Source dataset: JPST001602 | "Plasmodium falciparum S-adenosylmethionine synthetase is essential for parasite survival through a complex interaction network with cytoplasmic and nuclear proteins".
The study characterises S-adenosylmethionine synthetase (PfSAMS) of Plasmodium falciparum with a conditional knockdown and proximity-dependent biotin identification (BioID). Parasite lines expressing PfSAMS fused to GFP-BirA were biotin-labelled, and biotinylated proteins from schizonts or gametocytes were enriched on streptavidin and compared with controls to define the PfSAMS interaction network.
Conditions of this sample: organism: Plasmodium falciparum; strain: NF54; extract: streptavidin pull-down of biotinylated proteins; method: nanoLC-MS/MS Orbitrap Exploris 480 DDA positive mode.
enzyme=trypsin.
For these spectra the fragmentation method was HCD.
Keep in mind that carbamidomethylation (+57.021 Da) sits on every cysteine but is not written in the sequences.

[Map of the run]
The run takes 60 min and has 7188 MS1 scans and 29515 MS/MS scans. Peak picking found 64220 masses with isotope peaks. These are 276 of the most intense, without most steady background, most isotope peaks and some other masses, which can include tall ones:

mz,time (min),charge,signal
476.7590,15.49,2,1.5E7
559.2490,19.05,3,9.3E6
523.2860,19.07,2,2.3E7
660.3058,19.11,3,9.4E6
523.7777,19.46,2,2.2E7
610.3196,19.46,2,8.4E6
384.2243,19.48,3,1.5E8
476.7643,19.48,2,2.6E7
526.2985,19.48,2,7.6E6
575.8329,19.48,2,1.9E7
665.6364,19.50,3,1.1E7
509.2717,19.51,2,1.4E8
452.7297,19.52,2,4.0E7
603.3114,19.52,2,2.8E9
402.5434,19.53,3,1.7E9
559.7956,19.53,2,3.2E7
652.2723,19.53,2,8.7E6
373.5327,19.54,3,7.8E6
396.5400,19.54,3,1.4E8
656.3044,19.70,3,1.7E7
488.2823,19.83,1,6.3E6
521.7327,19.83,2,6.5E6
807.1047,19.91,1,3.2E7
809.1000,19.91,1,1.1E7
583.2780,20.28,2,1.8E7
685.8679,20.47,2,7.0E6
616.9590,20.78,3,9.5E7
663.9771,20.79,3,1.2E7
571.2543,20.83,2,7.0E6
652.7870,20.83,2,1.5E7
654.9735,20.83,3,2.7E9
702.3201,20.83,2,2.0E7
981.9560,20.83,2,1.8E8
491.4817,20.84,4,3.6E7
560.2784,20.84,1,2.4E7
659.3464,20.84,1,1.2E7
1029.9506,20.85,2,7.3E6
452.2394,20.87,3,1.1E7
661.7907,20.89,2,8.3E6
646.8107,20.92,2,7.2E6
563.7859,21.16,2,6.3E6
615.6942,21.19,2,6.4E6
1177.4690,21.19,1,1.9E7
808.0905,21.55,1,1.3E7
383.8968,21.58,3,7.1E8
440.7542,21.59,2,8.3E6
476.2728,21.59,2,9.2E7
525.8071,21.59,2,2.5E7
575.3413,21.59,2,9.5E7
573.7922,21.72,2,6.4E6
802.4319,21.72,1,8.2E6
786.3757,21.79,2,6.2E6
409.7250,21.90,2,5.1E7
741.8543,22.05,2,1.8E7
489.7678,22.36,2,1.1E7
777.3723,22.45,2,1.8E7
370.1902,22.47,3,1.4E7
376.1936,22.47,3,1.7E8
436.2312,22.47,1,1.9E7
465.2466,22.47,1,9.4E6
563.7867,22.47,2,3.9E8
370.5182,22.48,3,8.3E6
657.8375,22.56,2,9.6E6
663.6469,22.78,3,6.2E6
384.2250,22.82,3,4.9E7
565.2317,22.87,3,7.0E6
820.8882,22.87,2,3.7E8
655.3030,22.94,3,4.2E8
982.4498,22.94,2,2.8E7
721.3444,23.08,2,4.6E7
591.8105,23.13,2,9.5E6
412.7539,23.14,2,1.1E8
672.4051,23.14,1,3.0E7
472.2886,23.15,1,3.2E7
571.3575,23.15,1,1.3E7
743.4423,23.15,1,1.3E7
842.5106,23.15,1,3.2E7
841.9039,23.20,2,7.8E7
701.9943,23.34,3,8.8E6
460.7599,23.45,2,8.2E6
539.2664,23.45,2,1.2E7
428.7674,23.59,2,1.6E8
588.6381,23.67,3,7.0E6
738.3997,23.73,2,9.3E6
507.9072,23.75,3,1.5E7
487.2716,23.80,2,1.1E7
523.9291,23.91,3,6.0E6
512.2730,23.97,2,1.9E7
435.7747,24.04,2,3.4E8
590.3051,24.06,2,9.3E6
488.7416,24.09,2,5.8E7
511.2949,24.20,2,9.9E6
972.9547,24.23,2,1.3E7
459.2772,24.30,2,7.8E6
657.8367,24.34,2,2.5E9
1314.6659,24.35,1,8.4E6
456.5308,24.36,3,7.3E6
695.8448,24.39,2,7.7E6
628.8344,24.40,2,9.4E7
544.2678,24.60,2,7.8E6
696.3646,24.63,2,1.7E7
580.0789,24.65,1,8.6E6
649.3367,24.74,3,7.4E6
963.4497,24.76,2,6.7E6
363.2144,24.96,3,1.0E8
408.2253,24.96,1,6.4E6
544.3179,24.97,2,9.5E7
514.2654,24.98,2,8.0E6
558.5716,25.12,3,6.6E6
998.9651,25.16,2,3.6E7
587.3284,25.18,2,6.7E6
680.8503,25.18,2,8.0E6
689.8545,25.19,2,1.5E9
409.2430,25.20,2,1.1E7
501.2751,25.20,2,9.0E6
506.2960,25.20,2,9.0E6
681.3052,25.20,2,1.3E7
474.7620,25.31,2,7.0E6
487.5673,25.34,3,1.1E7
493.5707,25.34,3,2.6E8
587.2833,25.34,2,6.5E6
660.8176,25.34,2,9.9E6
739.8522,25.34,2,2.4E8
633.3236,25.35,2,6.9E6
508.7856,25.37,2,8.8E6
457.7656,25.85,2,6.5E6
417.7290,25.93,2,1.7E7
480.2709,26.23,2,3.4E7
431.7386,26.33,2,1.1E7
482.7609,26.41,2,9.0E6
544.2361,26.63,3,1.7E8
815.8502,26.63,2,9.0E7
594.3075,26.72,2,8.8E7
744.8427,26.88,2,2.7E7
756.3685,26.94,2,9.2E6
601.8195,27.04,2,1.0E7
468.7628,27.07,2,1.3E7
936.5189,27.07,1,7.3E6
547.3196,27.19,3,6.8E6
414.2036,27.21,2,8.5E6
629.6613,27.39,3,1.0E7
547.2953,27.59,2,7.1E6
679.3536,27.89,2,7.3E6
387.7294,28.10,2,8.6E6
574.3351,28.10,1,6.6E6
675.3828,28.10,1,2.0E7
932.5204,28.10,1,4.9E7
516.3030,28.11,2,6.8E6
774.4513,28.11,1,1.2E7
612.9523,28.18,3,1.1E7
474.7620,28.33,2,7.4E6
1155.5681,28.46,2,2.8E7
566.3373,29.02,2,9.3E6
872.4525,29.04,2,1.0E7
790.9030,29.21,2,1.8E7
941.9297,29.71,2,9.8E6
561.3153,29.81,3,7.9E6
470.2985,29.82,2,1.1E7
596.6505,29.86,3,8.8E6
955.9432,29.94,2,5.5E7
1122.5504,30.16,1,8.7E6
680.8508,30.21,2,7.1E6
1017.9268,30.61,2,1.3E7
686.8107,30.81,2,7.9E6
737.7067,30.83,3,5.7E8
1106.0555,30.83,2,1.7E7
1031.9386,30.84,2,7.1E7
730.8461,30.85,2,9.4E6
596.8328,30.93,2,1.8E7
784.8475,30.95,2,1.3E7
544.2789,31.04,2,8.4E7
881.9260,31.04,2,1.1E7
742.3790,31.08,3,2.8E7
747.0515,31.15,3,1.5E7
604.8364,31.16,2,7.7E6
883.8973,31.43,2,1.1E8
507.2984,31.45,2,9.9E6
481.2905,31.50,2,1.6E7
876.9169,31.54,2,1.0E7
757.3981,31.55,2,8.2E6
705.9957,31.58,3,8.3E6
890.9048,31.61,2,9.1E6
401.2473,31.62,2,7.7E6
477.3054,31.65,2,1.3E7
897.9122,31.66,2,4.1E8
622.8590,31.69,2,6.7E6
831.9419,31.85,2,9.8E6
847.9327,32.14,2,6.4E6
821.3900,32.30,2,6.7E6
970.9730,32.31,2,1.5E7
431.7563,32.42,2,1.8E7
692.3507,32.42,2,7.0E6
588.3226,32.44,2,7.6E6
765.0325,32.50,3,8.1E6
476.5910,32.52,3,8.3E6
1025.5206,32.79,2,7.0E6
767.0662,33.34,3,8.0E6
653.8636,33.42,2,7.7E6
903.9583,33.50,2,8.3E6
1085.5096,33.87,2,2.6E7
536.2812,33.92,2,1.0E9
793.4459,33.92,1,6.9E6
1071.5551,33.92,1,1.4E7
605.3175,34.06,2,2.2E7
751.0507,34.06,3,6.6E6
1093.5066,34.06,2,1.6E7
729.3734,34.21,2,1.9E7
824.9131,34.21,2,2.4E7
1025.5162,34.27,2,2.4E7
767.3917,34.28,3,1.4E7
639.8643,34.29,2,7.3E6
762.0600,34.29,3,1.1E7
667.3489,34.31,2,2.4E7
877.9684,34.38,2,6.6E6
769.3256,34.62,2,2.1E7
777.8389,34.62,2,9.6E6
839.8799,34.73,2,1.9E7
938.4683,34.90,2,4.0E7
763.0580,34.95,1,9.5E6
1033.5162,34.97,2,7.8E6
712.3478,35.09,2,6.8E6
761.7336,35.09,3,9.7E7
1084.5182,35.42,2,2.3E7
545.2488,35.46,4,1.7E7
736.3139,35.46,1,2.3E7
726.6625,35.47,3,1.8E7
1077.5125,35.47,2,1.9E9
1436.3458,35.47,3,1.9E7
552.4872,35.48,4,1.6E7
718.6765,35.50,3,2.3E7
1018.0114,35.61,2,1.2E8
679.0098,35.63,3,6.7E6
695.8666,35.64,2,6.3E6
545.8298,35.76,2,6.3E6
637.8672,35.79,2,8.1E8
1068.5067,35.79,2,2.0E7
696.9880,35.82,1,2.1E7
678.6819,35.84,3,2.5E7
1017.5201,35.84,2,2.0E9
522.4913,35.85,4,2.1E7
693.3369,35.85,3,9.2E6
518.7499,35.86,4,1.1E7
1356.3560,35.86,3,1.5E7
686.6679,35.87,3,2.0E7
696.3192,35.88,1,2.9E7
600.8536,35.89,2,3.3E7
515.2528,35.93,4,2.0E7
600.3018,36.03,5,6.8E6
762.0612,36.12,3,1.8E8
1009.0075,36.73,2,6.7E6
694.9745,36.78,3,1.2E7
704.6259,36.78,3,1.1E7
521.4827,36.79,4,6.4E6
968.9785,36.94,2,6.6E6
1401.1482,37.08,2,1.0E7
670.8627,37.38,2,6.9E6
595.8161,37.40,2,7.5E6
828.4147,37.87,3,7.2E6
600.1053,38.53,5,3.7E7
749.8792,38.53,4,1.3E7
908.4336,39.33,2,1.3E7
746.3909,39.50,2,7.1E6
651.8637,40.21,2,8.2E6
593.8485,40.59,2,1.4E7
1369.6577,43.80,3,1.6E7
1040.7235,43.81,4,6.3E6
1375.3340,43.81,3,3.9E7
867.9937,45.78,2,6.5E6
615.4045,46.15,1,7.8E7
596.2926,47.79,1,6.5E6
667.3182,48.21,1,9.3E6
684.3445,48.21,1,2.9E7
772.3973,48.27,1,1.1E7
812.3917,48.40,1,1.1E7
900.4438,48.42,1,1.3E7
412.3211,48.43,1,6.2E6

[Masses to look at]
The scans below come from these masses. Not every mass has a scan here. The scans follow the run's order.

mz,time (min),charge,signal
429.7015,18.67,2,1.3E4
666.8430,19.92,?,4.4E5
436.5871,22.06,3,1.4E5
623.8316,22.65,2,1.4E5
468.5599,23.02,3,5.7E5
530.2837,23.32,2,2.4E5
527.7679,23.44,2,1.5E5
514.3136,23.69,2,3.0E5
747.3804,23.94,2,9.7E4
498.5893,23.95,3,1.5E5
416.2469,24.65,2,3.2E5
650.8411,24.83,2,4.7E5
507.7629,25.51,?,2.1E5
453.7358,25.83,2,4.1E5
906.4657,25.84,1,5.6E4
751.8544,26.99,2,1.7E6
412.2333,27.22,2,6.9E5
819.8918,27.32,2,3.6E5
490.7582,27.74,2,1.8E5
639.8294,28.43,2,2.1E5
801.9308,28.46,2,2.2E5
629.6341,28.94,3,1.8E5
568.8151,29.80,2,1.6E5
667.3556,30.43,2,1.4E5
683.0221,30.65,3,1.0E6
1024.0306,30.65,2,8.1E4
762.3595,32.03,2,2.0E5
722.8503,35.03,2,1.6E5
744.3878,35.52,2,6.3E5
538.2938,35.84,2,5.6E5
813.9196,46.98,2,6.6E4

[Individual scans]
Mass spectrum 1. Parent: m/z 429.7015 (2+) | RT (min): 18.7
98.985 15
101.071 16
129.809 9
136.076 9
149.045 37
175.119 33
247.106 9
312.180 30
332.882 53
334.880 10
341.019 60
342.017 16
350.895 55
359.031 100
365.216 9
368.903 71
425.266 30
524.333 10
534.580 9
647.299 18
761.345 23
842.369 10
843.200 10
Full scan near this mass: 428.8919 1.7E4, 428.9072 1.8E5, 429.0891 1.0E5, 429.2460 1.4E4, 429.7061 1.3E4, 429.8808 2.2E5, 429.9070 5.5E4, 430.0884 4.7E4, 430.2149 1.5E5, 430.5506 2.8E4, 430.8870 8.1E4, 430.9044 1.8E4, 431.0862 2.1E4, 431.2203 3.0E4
ID: no confident match

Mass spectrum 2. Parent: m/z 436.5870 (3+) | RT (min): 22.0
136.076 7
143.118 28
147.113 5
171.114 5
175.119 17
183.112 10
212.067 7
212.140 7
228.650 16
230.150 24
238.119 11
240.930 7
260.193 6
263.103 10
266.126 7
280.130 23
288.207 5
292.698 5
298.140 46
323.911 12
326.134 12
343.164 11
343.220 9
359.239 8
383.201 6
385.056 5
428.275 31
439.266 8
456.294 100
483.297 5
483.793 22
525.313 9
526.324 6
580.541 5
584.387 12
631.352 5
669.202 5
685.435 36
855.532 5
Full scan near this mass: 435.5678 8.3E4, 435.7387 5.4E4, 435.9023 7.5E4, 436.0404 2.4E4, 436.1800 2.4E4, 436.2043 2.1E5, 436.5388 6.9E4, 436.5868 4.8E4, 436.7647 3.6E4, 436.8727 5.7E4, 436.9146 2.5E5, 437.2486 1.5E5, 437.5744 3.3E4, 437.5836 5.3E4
ID: APGESPKGKAPLR (prob. 0.25)
Peaks accounted for:
y_1: 175.119
y_4^2: 228.650
y_2: 288.207
y_5^2: 292.698
y_4-NH3: 439.266
y_4: 456.294
y_5: 584.387

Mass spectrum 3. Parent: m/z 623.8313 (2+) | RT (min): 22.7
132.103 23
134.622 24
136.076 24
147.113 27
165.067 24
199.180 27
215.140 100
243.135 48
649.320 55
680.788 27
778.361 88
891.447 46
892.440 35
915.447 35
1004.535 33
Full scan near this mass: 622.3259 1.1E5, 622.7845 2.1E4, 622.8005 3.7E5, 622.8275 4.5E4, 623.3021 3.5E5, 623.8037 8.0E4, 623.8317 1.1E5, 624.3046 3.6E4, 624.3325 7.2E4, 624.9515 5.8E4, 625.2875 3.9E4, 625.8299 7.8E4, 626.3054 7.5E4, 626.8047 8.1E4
ID: EILIEGTQSEK (prob. 0.99)
Peaks accounted for:
y_1: 147.113
a_2: 215.140
b_2: 243.135
y_6: 649.320
y_7: 778.361
y_8: 891.447
y_9: 1004.535

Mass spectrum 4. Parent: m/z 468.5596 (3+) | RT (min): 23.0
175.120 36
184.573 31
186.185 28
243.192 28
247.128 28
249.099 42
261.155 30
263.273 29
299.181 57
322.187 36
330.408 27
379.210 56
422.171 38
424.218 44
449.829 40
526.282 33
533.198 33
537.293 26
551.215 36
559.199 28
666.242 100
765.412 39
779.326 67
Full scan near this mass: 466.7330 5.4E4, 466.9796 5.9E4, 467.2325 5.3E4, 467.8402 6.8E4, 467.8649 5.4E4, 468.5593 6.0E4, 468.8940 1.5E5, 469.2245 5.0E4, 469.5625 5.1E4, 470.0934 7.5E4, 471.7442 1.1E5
ID: IQHFVLDECDK (prob. 0.99)
Peaks accounted for:
b_3: 379.210
y_3: 422.171
b_4: 526.282
y_4-H2O: 533.198
y_4: 551.215
y_5: 666.242
y_6: 779.326

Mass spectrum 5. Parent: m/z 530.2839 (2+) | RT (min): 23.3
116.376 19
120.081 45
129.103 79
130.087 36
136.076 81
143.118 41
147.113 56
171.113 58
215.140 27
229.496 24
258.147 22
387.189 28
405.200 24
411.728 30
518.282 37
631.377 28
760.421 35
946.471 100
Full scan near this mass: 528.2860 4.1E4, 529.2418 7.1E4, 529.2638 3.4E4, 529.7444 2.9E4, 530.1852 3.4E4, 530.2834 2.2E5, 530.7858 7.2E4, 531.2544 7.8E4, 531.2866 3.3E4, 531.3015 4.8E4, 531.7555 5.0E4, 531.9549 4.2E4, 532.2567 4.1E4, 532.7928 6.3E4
ID: LGEEIIEEK (prob. 0.99)
Peaks accounted for:
y_1-H2O: 129.103
y_1-NH3: 130.087
a_2: 143.118
y_1: 147.113
b_2: 171.113
y_2-H2O: 258.147
y_3-H2O: 387.189
y_3: 405.200
y_4: 518.282
y_5: 631.377
y_6: 760.421
y_8: 946.471

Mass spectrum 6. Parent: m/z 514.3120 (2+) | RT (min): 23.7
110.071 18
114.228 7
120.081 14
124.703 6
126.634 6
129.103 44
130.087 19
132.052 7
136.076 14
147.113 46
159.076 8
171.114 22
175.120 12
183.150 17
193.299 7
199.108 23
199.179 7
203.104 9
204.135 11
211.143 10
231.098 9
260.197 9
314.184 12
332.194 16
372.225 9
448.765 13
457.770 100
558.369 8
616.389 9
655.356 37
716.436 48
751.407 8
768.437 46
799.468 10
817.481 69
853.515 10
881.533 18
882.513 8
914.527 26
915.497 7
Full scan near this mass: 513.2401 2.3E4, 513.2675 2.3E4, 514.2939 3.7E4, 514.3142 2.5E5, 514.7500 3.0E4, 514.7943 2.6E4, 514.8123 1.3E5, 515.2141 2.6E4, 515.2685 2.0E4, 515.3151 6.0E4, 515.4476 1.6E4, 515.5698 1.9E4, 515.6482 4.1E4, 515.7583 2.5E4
ID: IPTGTLIQGK (prob. 0.99)
Peaks accounted for:
y_1-H2O: 129.103
y_1-NH3: 130.087
y_1: 147.113
internal TG: 159.076
internal PT-CO: 171.114
a_2: 183.150
internal PT: 199.108
y_2: 204.135
b_2: 211.143
y_3-H2O: 314.184
y_3: 332.194
y_9-H2O^2: 448.765
y_9^2: 457.770
y_5: 558.369
y_7: 716.436
y_8-H2O: 799.468
y_8: 817.481
y_9: 914.527

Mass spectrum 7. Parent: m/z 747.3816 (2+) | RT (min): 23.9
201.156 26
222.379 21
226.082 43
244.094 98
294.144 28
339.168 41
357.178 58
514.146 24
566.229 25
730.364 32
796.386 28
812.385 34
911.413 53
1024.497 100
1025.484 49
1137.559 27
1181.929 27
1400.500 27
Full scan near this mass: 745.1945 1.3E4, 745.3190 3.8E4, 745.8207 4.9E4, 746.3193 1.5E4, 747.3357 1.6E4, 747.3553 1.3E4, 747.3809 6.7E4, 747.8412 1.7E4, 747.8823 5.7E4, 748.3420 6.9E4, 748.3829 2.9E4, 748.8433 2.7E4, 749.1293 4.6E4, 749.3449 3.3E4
ID: ENLILDNYKEDK (prob. 0.90)
Peaks accounted for:
b_2-H2O: 226.082
b_2: 244.094
b_3-H2O: 339.168
b_3: 357.178
y_6: 796.386
y_7: 911.413
y_8: 1024.497

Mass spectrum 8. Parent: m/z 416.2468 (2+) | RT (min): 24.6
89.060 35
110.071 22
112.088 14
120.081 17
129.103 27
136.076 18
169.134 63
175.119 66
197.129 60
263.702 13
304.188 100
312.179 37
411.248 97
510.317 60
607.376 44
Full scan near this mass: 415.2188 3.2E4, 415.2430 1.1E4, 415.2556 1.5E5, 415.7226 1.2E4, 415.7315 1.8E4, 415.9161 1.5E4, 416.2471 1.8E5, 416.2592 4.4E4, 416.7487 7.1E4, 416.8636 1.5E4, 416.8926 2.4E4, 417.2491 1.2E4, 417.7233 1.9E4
ID: (-17.03)-QLPVVHR (prob. 0.99)
Peaks accounted for:
H immonium: 110.071
R-NH3 immonium: 112.088
y_1: 175.119
a_2: 197.129
y_5^2: 304.188
y_2: 312.179
y_3: 411.248
y_4: 510.317
y_5: 607.376

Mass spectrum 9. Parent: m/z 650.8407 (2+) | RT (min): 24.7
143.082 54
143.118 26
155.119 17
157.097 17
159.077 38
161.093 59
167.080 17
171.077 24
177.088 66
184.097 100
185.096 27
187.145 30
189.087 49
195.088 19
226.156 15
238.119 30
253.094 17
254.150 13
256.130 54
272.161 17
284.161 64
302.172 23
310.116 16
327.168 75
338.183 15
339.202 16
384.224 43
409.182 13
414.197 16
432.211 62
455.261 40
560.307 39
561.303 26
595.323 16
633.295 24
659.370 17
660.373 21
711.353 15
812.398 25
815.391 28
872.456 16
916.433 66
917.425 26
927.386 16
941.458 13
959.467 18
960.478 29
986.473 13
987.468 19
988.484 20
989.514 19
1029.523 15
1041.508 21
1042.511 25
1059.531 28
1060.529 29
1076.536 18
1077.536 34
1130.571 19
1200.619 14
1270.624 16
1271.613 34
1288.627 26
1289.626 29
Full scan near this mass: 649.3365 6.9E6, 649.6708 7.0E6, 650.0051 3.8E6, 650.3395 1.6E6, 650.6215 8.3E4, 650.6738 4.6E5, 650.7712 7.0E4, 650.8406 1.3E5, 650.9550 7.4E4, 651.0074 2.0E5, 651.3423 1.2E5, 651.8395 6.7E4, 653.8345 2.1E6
ID: GITITNDK(+226.08)GR (prob. 0.40)
Peaks accounted for:
a_2: 143.118
b_3-H2O: 254.150
b_3: 272.161
y_5: 815.391
y_6: 916.433
y_7: 1029.523
y_8: 1130.571

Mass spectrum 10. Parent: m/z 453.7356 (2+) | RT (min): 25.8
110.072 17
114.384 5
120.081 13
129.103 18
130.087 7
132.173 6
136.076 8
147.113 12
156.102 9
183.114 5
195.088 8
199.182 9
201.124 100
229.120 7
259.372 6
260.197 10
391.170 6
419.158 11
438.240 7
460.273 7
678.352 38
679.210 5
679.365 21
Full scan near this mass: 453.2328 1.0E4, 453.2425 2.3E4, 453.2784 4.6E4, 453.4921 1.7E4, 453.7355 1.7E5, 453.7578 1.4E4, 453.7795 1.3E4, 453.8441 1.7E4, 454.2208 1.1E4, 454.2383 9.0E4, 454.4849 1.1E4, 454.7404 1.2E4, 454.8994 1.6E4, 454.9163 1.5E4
ID: DISMAELK (prob. 0.95)
Peaks accounted for:
y_1-H2O: 129.103
y_1-NH3: 130.087
y_1: 147.113
a_2: 201.124
b_2: 229.120
y_2: 260.197
internal SMAE: 419.158
y_4: 460.273
y_6: 678.352

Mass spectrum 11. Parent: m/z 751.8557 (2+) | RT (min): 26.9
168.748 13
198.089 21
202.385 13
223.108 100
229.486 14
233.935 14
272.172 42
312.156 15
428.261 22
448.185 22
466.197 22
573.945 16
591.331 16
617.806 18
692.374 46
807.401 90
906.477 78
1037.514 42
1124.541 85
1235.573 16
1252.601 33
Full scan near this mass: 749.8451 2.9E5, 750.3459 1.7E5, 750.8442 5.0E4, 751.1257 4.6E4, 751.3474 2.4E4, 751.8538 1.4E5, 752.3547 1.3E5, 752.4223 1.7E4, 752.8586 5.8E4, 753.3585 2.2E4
ID: SYQSMVDTYGVPR (prob. 0.99)
Peaks accounted for:
a_2: 223.108
y_2: 272.172
y_4: 428.261
b_4-H2O: 448.185
b_4: 466.197
y_5: 591.331
y_11-H2O^2: 617.806
y_6: 692.374
y_7: 807.401
y_8: 906.477
y_9: 1037.514
y_10: 1124.541
y_11-NH3: 1235.573
y_11: 1252.601

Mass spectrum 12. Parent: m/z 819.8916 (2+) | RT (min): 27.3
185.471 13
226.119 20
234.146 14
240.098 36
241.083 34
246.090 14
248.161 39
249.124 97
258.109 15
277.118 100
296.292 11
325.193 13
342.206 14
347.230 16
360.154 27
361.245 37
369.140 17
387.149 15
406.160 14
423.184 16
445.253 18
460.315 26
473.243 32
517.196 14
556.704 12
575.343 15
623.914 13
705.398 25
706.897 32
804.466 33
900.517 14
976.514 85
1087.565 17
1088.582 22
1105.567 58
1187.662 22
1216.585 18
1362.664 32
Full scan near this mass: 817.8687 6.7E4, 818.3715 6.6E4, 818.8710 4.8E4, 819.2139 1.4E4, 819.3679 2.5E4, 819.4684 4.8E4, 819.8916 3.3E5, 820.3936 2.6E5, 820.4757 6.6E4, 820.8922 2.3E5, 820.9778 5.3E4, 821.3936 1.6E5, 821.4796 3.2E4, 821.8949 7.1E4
ID: FEEQEGDVNMVLTK (prob. 0.99)
Peaks accounted for:
internal EQ-H2O: 240.098
internal NM: 246.090
y_2: 248.161
a_2: 249.124
internal EQ: 258.109
b_2: 277.118
y_3: 361.245
internal EEQ-H2O: 369.140
internal EEQ: 387.149
b_3: 406.160
y_4: 460.315
b_4-NH3: 517.196
y_6: 705.398
y_7: 804.466
y_9: 976.514
y_10: 1105.567
y_11-NH3: 1216.585
y_12: 1362.664

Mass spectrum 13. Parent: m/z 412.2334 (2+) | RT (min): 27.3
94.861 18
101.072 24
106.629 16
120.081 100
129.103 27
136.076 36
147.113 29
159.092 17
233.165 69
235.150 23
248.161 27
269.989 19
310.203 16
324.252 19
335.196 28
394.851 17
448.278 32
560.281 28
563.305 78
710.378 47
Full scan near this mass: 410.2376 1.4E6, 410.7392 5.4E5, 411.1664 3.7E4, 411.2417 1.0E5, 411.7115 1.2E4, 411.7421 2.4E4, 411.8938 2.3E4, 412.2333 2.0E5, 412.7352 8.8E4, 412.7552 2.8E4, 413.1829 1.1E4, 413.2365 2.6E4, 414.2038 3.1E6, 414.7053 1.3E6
ID: LFDLSTK (prob. 0.99)
Peaks accounted for:
F immonium: 120.081
y_1-H2O: 129.103
y_1: 147.113
a_2: 233.165
y_2: 248.161
y_3: 335.196
y_4: 448.278
y_5: 563.305
y_6: 710.378

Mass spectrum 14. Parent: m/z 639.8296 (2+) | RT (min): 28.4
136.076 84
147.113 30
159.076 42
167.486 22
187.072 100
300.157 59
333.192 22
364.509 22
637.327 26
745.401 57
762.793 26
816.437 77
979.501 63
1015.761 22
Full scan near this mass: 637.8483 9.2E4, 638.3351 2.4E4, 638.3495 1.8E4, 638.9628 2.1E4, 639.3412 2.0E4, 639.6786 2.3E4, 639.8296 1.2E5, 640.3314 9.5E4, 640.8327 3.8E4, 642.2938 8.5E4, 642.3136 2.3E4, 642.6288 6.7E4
ID: DALYAANVQWK (prob. 0.99)
Peaks accounted for:
Y immonium: 136.076
y_1: 147.113
a_2: 159.076
b_2: 187.072
b_3: 300.157
y_2: 333.192
y_6: 745.401
y_7: 816.437
y_8: 979.501

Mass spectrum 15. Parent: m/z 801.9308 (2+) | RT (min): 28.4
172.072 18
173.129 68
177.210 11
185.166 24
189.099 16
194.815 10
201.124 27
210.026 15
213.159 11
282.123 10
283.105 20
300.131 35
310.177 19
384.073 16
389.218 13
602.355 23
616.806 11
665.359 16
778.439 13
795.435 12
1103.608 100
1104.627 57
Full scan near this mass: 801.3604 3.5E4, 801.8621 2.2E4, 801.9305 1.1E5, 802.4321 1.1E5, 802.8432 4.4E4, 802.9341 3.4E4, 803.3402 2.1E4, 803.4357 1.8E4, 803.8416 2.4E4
ID: TVNGQPDIIQQVYK (prob. 0.90)
Peaks accounted for:
internal NG: 172.072
a_2: 173.129
b_2: 201.124
internal NGQ: 300.131
y_2: 310.177
y_5: 665.359
y_6: 778.439
y_9: 1103.608

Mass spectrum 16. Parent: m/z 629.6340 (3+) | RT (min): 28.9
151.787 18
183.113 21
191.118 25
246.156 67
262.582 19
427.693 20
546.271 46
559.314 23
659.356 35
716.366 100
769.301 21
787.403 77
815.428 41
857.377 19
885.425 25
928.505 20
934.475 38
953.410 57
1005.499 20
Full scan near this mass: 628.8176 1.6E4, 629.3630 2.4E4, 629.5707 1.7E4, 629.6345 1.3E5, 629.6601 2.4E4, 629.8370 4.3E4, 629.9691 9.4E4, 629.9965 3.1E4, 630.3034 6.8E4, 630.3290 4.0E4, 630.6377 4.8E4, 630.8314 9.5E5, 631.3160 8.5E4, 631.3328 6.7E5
ID: LDEHNCLAFAGLNADAR (prob. 0.99)
Peaks accounted for:
y_2: 246.156
y_5: 546.271
y_6: 659.356
y_7: 716.366
b_6: 769.301
y_8: 787.403
y_9: 934.475
b_8: 953.410
y_10: 1005.499

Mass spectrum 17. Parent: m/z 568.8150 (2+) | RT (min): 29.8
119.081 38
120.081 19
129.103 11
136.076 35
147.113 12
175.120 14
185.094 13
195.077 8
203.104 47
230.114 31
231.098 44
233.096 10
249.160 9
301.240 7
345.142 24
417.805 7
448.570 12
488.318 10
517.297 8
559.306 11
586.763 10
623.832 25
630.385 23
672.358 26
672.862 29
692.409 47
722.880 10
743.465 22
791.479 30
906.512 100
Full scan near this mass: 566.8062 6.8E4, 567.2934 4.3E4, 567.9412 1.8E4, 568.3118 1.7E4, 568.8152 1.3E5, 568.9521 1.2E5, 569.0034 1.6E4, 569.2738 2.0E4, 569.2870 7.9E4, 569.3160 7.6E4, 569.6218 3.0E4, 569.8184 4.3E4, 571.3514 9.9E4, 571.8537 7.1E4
ID: TEYLLEQIK (prob. 0.99)
Peaks accounted for:
y_1-H2O: 129.103
Y immonium: 136.076
y_1: 147.113
a_2: 203.104
b_2: 231.098
y_4: 517.297
y_5: 630.385
y_6: 743.465

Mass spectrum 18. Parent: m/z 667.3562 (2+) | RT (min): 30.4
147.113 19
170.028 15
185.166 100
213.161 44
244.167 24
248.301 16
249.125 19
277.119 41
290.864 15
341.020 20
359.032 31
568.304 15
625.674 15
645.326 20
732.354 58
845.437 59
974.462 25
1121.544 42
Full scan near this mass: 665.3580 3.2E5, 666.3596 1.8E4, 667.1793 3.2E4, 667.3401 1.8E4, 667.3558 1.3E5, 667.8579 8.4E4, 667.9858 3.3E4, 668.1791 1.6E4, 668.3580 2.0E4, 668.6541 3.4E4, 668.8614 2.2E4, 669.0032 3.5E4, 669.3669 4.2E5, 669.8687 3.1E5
ID: LVFELSASDQPK (prob. 0.99)
Peaks accounted for:
y_1: 147.113
a_2: 185.166
b_2: 213.161
y_2: 244.167
internal FE-CO: 249.125
internal FE: 277.119
y_6: 645.326
y_7: 732.354
y_8: 845.437
y_10: 1121.544

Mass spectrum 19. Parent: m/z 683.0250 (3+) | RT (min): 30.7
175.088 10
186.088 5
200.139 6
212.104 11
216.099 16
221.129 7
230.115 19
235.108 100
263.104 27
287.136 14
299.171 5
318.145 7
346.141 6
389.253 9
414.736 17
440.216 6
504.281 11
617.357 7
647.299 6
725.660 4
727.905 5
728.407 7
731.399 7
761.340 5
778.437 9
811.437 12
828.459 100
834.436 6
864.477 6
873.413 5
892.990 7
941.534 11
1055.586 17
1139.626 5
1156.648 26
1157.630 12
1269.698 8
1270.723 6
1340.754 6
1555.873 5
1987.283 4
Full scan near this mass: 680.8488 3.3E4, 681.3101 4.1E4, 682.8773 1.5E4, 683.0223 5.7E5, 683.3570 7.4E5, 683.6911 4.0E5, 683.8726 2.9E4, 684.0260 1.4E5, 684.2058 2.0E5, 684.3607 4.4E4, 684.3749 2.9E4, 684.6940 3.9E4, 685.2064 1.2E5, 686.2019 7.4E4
ID: DFTQTNALTNLPNLDNKK (prob. 0.99)
Peaks accounted for:
internal NA: 186.088
internal PN: 212.104
internal TN: 216.099
internal TQ: 230.115
a_2: 235.108
b_2: 263.104
internal TNA: 287.136
internal NAL: 299.171
b_3-H2O: 346.141
y_3: 389.253
y_7^2: 414.736
internal PNLD: 440.216
y_4: 504.281
y_5: 617.357
y_13^2: 727.905
y_13^2+i: 728.407
y_6: 731.399
y_14^2: 778.437
y_7-NH3: 811.437
y_7: 828.459
b_8-H2O: 873.413
y_16^2: 892.990
y_8: 941.534
y_9: 1055.586
y_10-NH3: 1139.626
y_10: 1156.648
y_11: 1269.698
y_12: 1340.754
y_14: 1555.873

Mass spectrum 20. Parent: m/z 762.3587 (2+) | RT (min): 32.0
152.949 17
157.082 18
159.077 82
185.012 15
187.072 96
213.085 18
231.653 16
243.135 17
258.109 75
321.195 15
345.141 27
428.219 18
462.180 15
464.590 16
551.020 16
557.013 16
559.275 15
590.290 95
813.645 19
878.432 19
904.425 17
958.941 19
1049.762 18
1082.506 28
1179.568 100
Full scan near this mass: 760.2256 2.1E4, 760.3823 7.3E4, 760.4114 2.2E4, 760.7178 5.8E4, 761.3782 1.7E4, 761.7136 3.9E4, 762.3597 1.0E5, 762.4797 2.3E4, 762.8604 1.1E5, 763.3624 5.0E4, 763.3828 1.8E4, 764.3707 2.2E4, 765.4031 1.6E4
ID: DAASPGFCLSELEK (prob. 0.90)
Peaks accounted for:
a_2: 159.077
b_2: 187.072
internal EL: 243.135
b_3: 258.109
b_4: 345.141
internal PGFC: 462.180
y_10^2: 590.290
y_7: 878.432
y_10: 1179.568

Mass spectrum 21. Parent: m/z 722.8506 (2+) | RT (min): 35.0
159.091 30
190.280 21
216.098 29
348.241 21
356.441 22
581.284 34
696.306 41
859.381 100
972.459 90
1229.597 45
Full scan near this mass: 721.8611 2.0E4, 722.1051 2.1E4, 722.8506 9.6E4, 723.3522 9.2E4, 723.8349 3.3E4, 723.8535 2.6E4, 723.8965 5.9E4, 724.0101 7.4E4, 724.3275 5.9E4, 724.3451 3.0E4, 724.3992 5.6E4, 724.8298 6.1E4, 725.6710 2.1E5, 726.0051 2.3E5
ID: TNSGLLYDFVCR (prob. 0.90)
Peaks accounted for:
b_2: 216.098
y_4: 581.284
y_5: 696.306
y_6: 859.381
y_7: 972.459
y_10: 1229.597

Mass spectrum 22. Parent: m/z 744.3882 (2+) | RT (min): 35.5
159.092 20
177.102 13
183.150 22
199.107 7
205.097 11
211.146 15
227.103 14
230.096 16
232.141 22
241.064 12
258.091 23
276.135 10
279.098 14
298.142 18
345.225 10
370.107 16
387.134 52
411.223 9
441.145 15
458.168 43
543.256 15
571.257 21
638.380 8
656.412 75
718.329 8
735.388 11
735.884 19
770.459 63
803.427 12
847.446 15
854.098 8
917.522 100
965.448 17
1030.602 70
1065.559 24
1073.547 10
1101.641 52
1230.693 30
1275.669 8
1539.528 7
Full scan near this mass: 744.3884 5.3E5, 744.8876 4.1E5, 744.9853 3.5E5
ID: CPEALFNPTLIGR (prob. 0.99)
Peaks accounted for:
internal PT: 199.107
internal PE: 227.103
a_2: 230.096
y_2: 232.141
b_2: 258.091
internal PEA: 298.142
y_3: 345.225
b_3: 387.134
internal PEAL: 411.223
b_4: 458.168
b_5: 571.257
y_6: 656.412
b_6: 718.329
precursor-H2O^2: 735.388
precursor-NH3^2: 735.884
y_7: 770.459
y_8: 917.522
y_9: 1030.602
y_10: 1101.641
y_11: 1230.693

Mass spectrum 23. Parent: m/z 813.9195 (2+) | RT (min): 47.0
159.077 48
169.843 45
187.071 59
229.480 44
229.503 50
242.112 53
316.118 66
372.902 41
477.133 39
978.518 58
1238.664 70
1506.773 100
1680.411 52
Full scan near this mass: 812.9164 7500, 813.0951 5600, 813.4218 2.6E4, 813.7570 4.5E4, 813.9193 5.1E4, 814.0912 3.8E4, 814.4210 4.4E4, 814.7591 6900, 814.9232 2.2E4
ID: GTTEFIDILFDDIK (prob. 0.60)
Peaks accounted for:
b_2: 159.077
b_3-H2O: 242.112
y_8: 978.518
y_10: 1238.664

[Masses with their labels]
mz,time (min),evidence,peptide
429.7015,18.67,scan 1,no label
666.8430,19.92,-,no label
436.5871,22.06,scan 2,APGESPKGKAPLR (only a guess)
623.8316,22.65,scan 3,EILIEGTQSEK
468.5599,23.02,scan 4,IQHFVLDECDK
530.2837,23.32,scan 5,LGEEIIEEK
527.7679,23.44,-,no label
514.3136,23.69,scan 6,IPTGTLIQGK
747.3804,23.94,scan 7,ENLILDNYKEDK
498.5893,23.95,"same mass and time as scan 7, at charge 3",ENLILDNYKEDK
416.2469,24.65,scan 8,(-17.03)-QLPVVHR
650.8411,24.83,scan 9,GITITNDK(+226.08)GR (only a guess)
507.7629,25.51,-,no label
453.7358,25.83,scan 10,DISMAELK
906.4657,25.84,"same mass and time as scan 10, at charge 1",DISMAELK
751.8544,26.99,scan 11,SYQSMVDTYGVPR
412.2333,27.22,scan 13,LFDLSTK
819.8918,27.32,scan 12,FEEQEGDVNMVLTK
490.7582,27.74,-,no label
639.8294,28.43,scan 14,DALYAANVQWK
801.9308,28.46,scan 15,TVNGQPDIIQQVYK
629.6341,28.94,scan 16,LDEHNCLAFAGLNADAR
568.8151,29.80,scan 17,TEYLLEQIK
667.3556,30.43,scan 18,LVFELSASDQPK
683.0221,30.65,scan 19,DFTQTNALTNLPNLDNKK
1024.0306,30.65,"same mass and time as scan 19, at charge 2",DFTQTNALTNLPNLDNKK
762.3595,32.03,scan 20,DAASPGFCLSELEK
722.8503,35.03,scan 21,TNSGLLYDFVCR
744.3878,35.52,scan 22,CPEALFNPTLIGR
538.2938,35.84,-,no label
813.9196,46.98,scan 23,GTTEFIDILFDDIK (uncertain)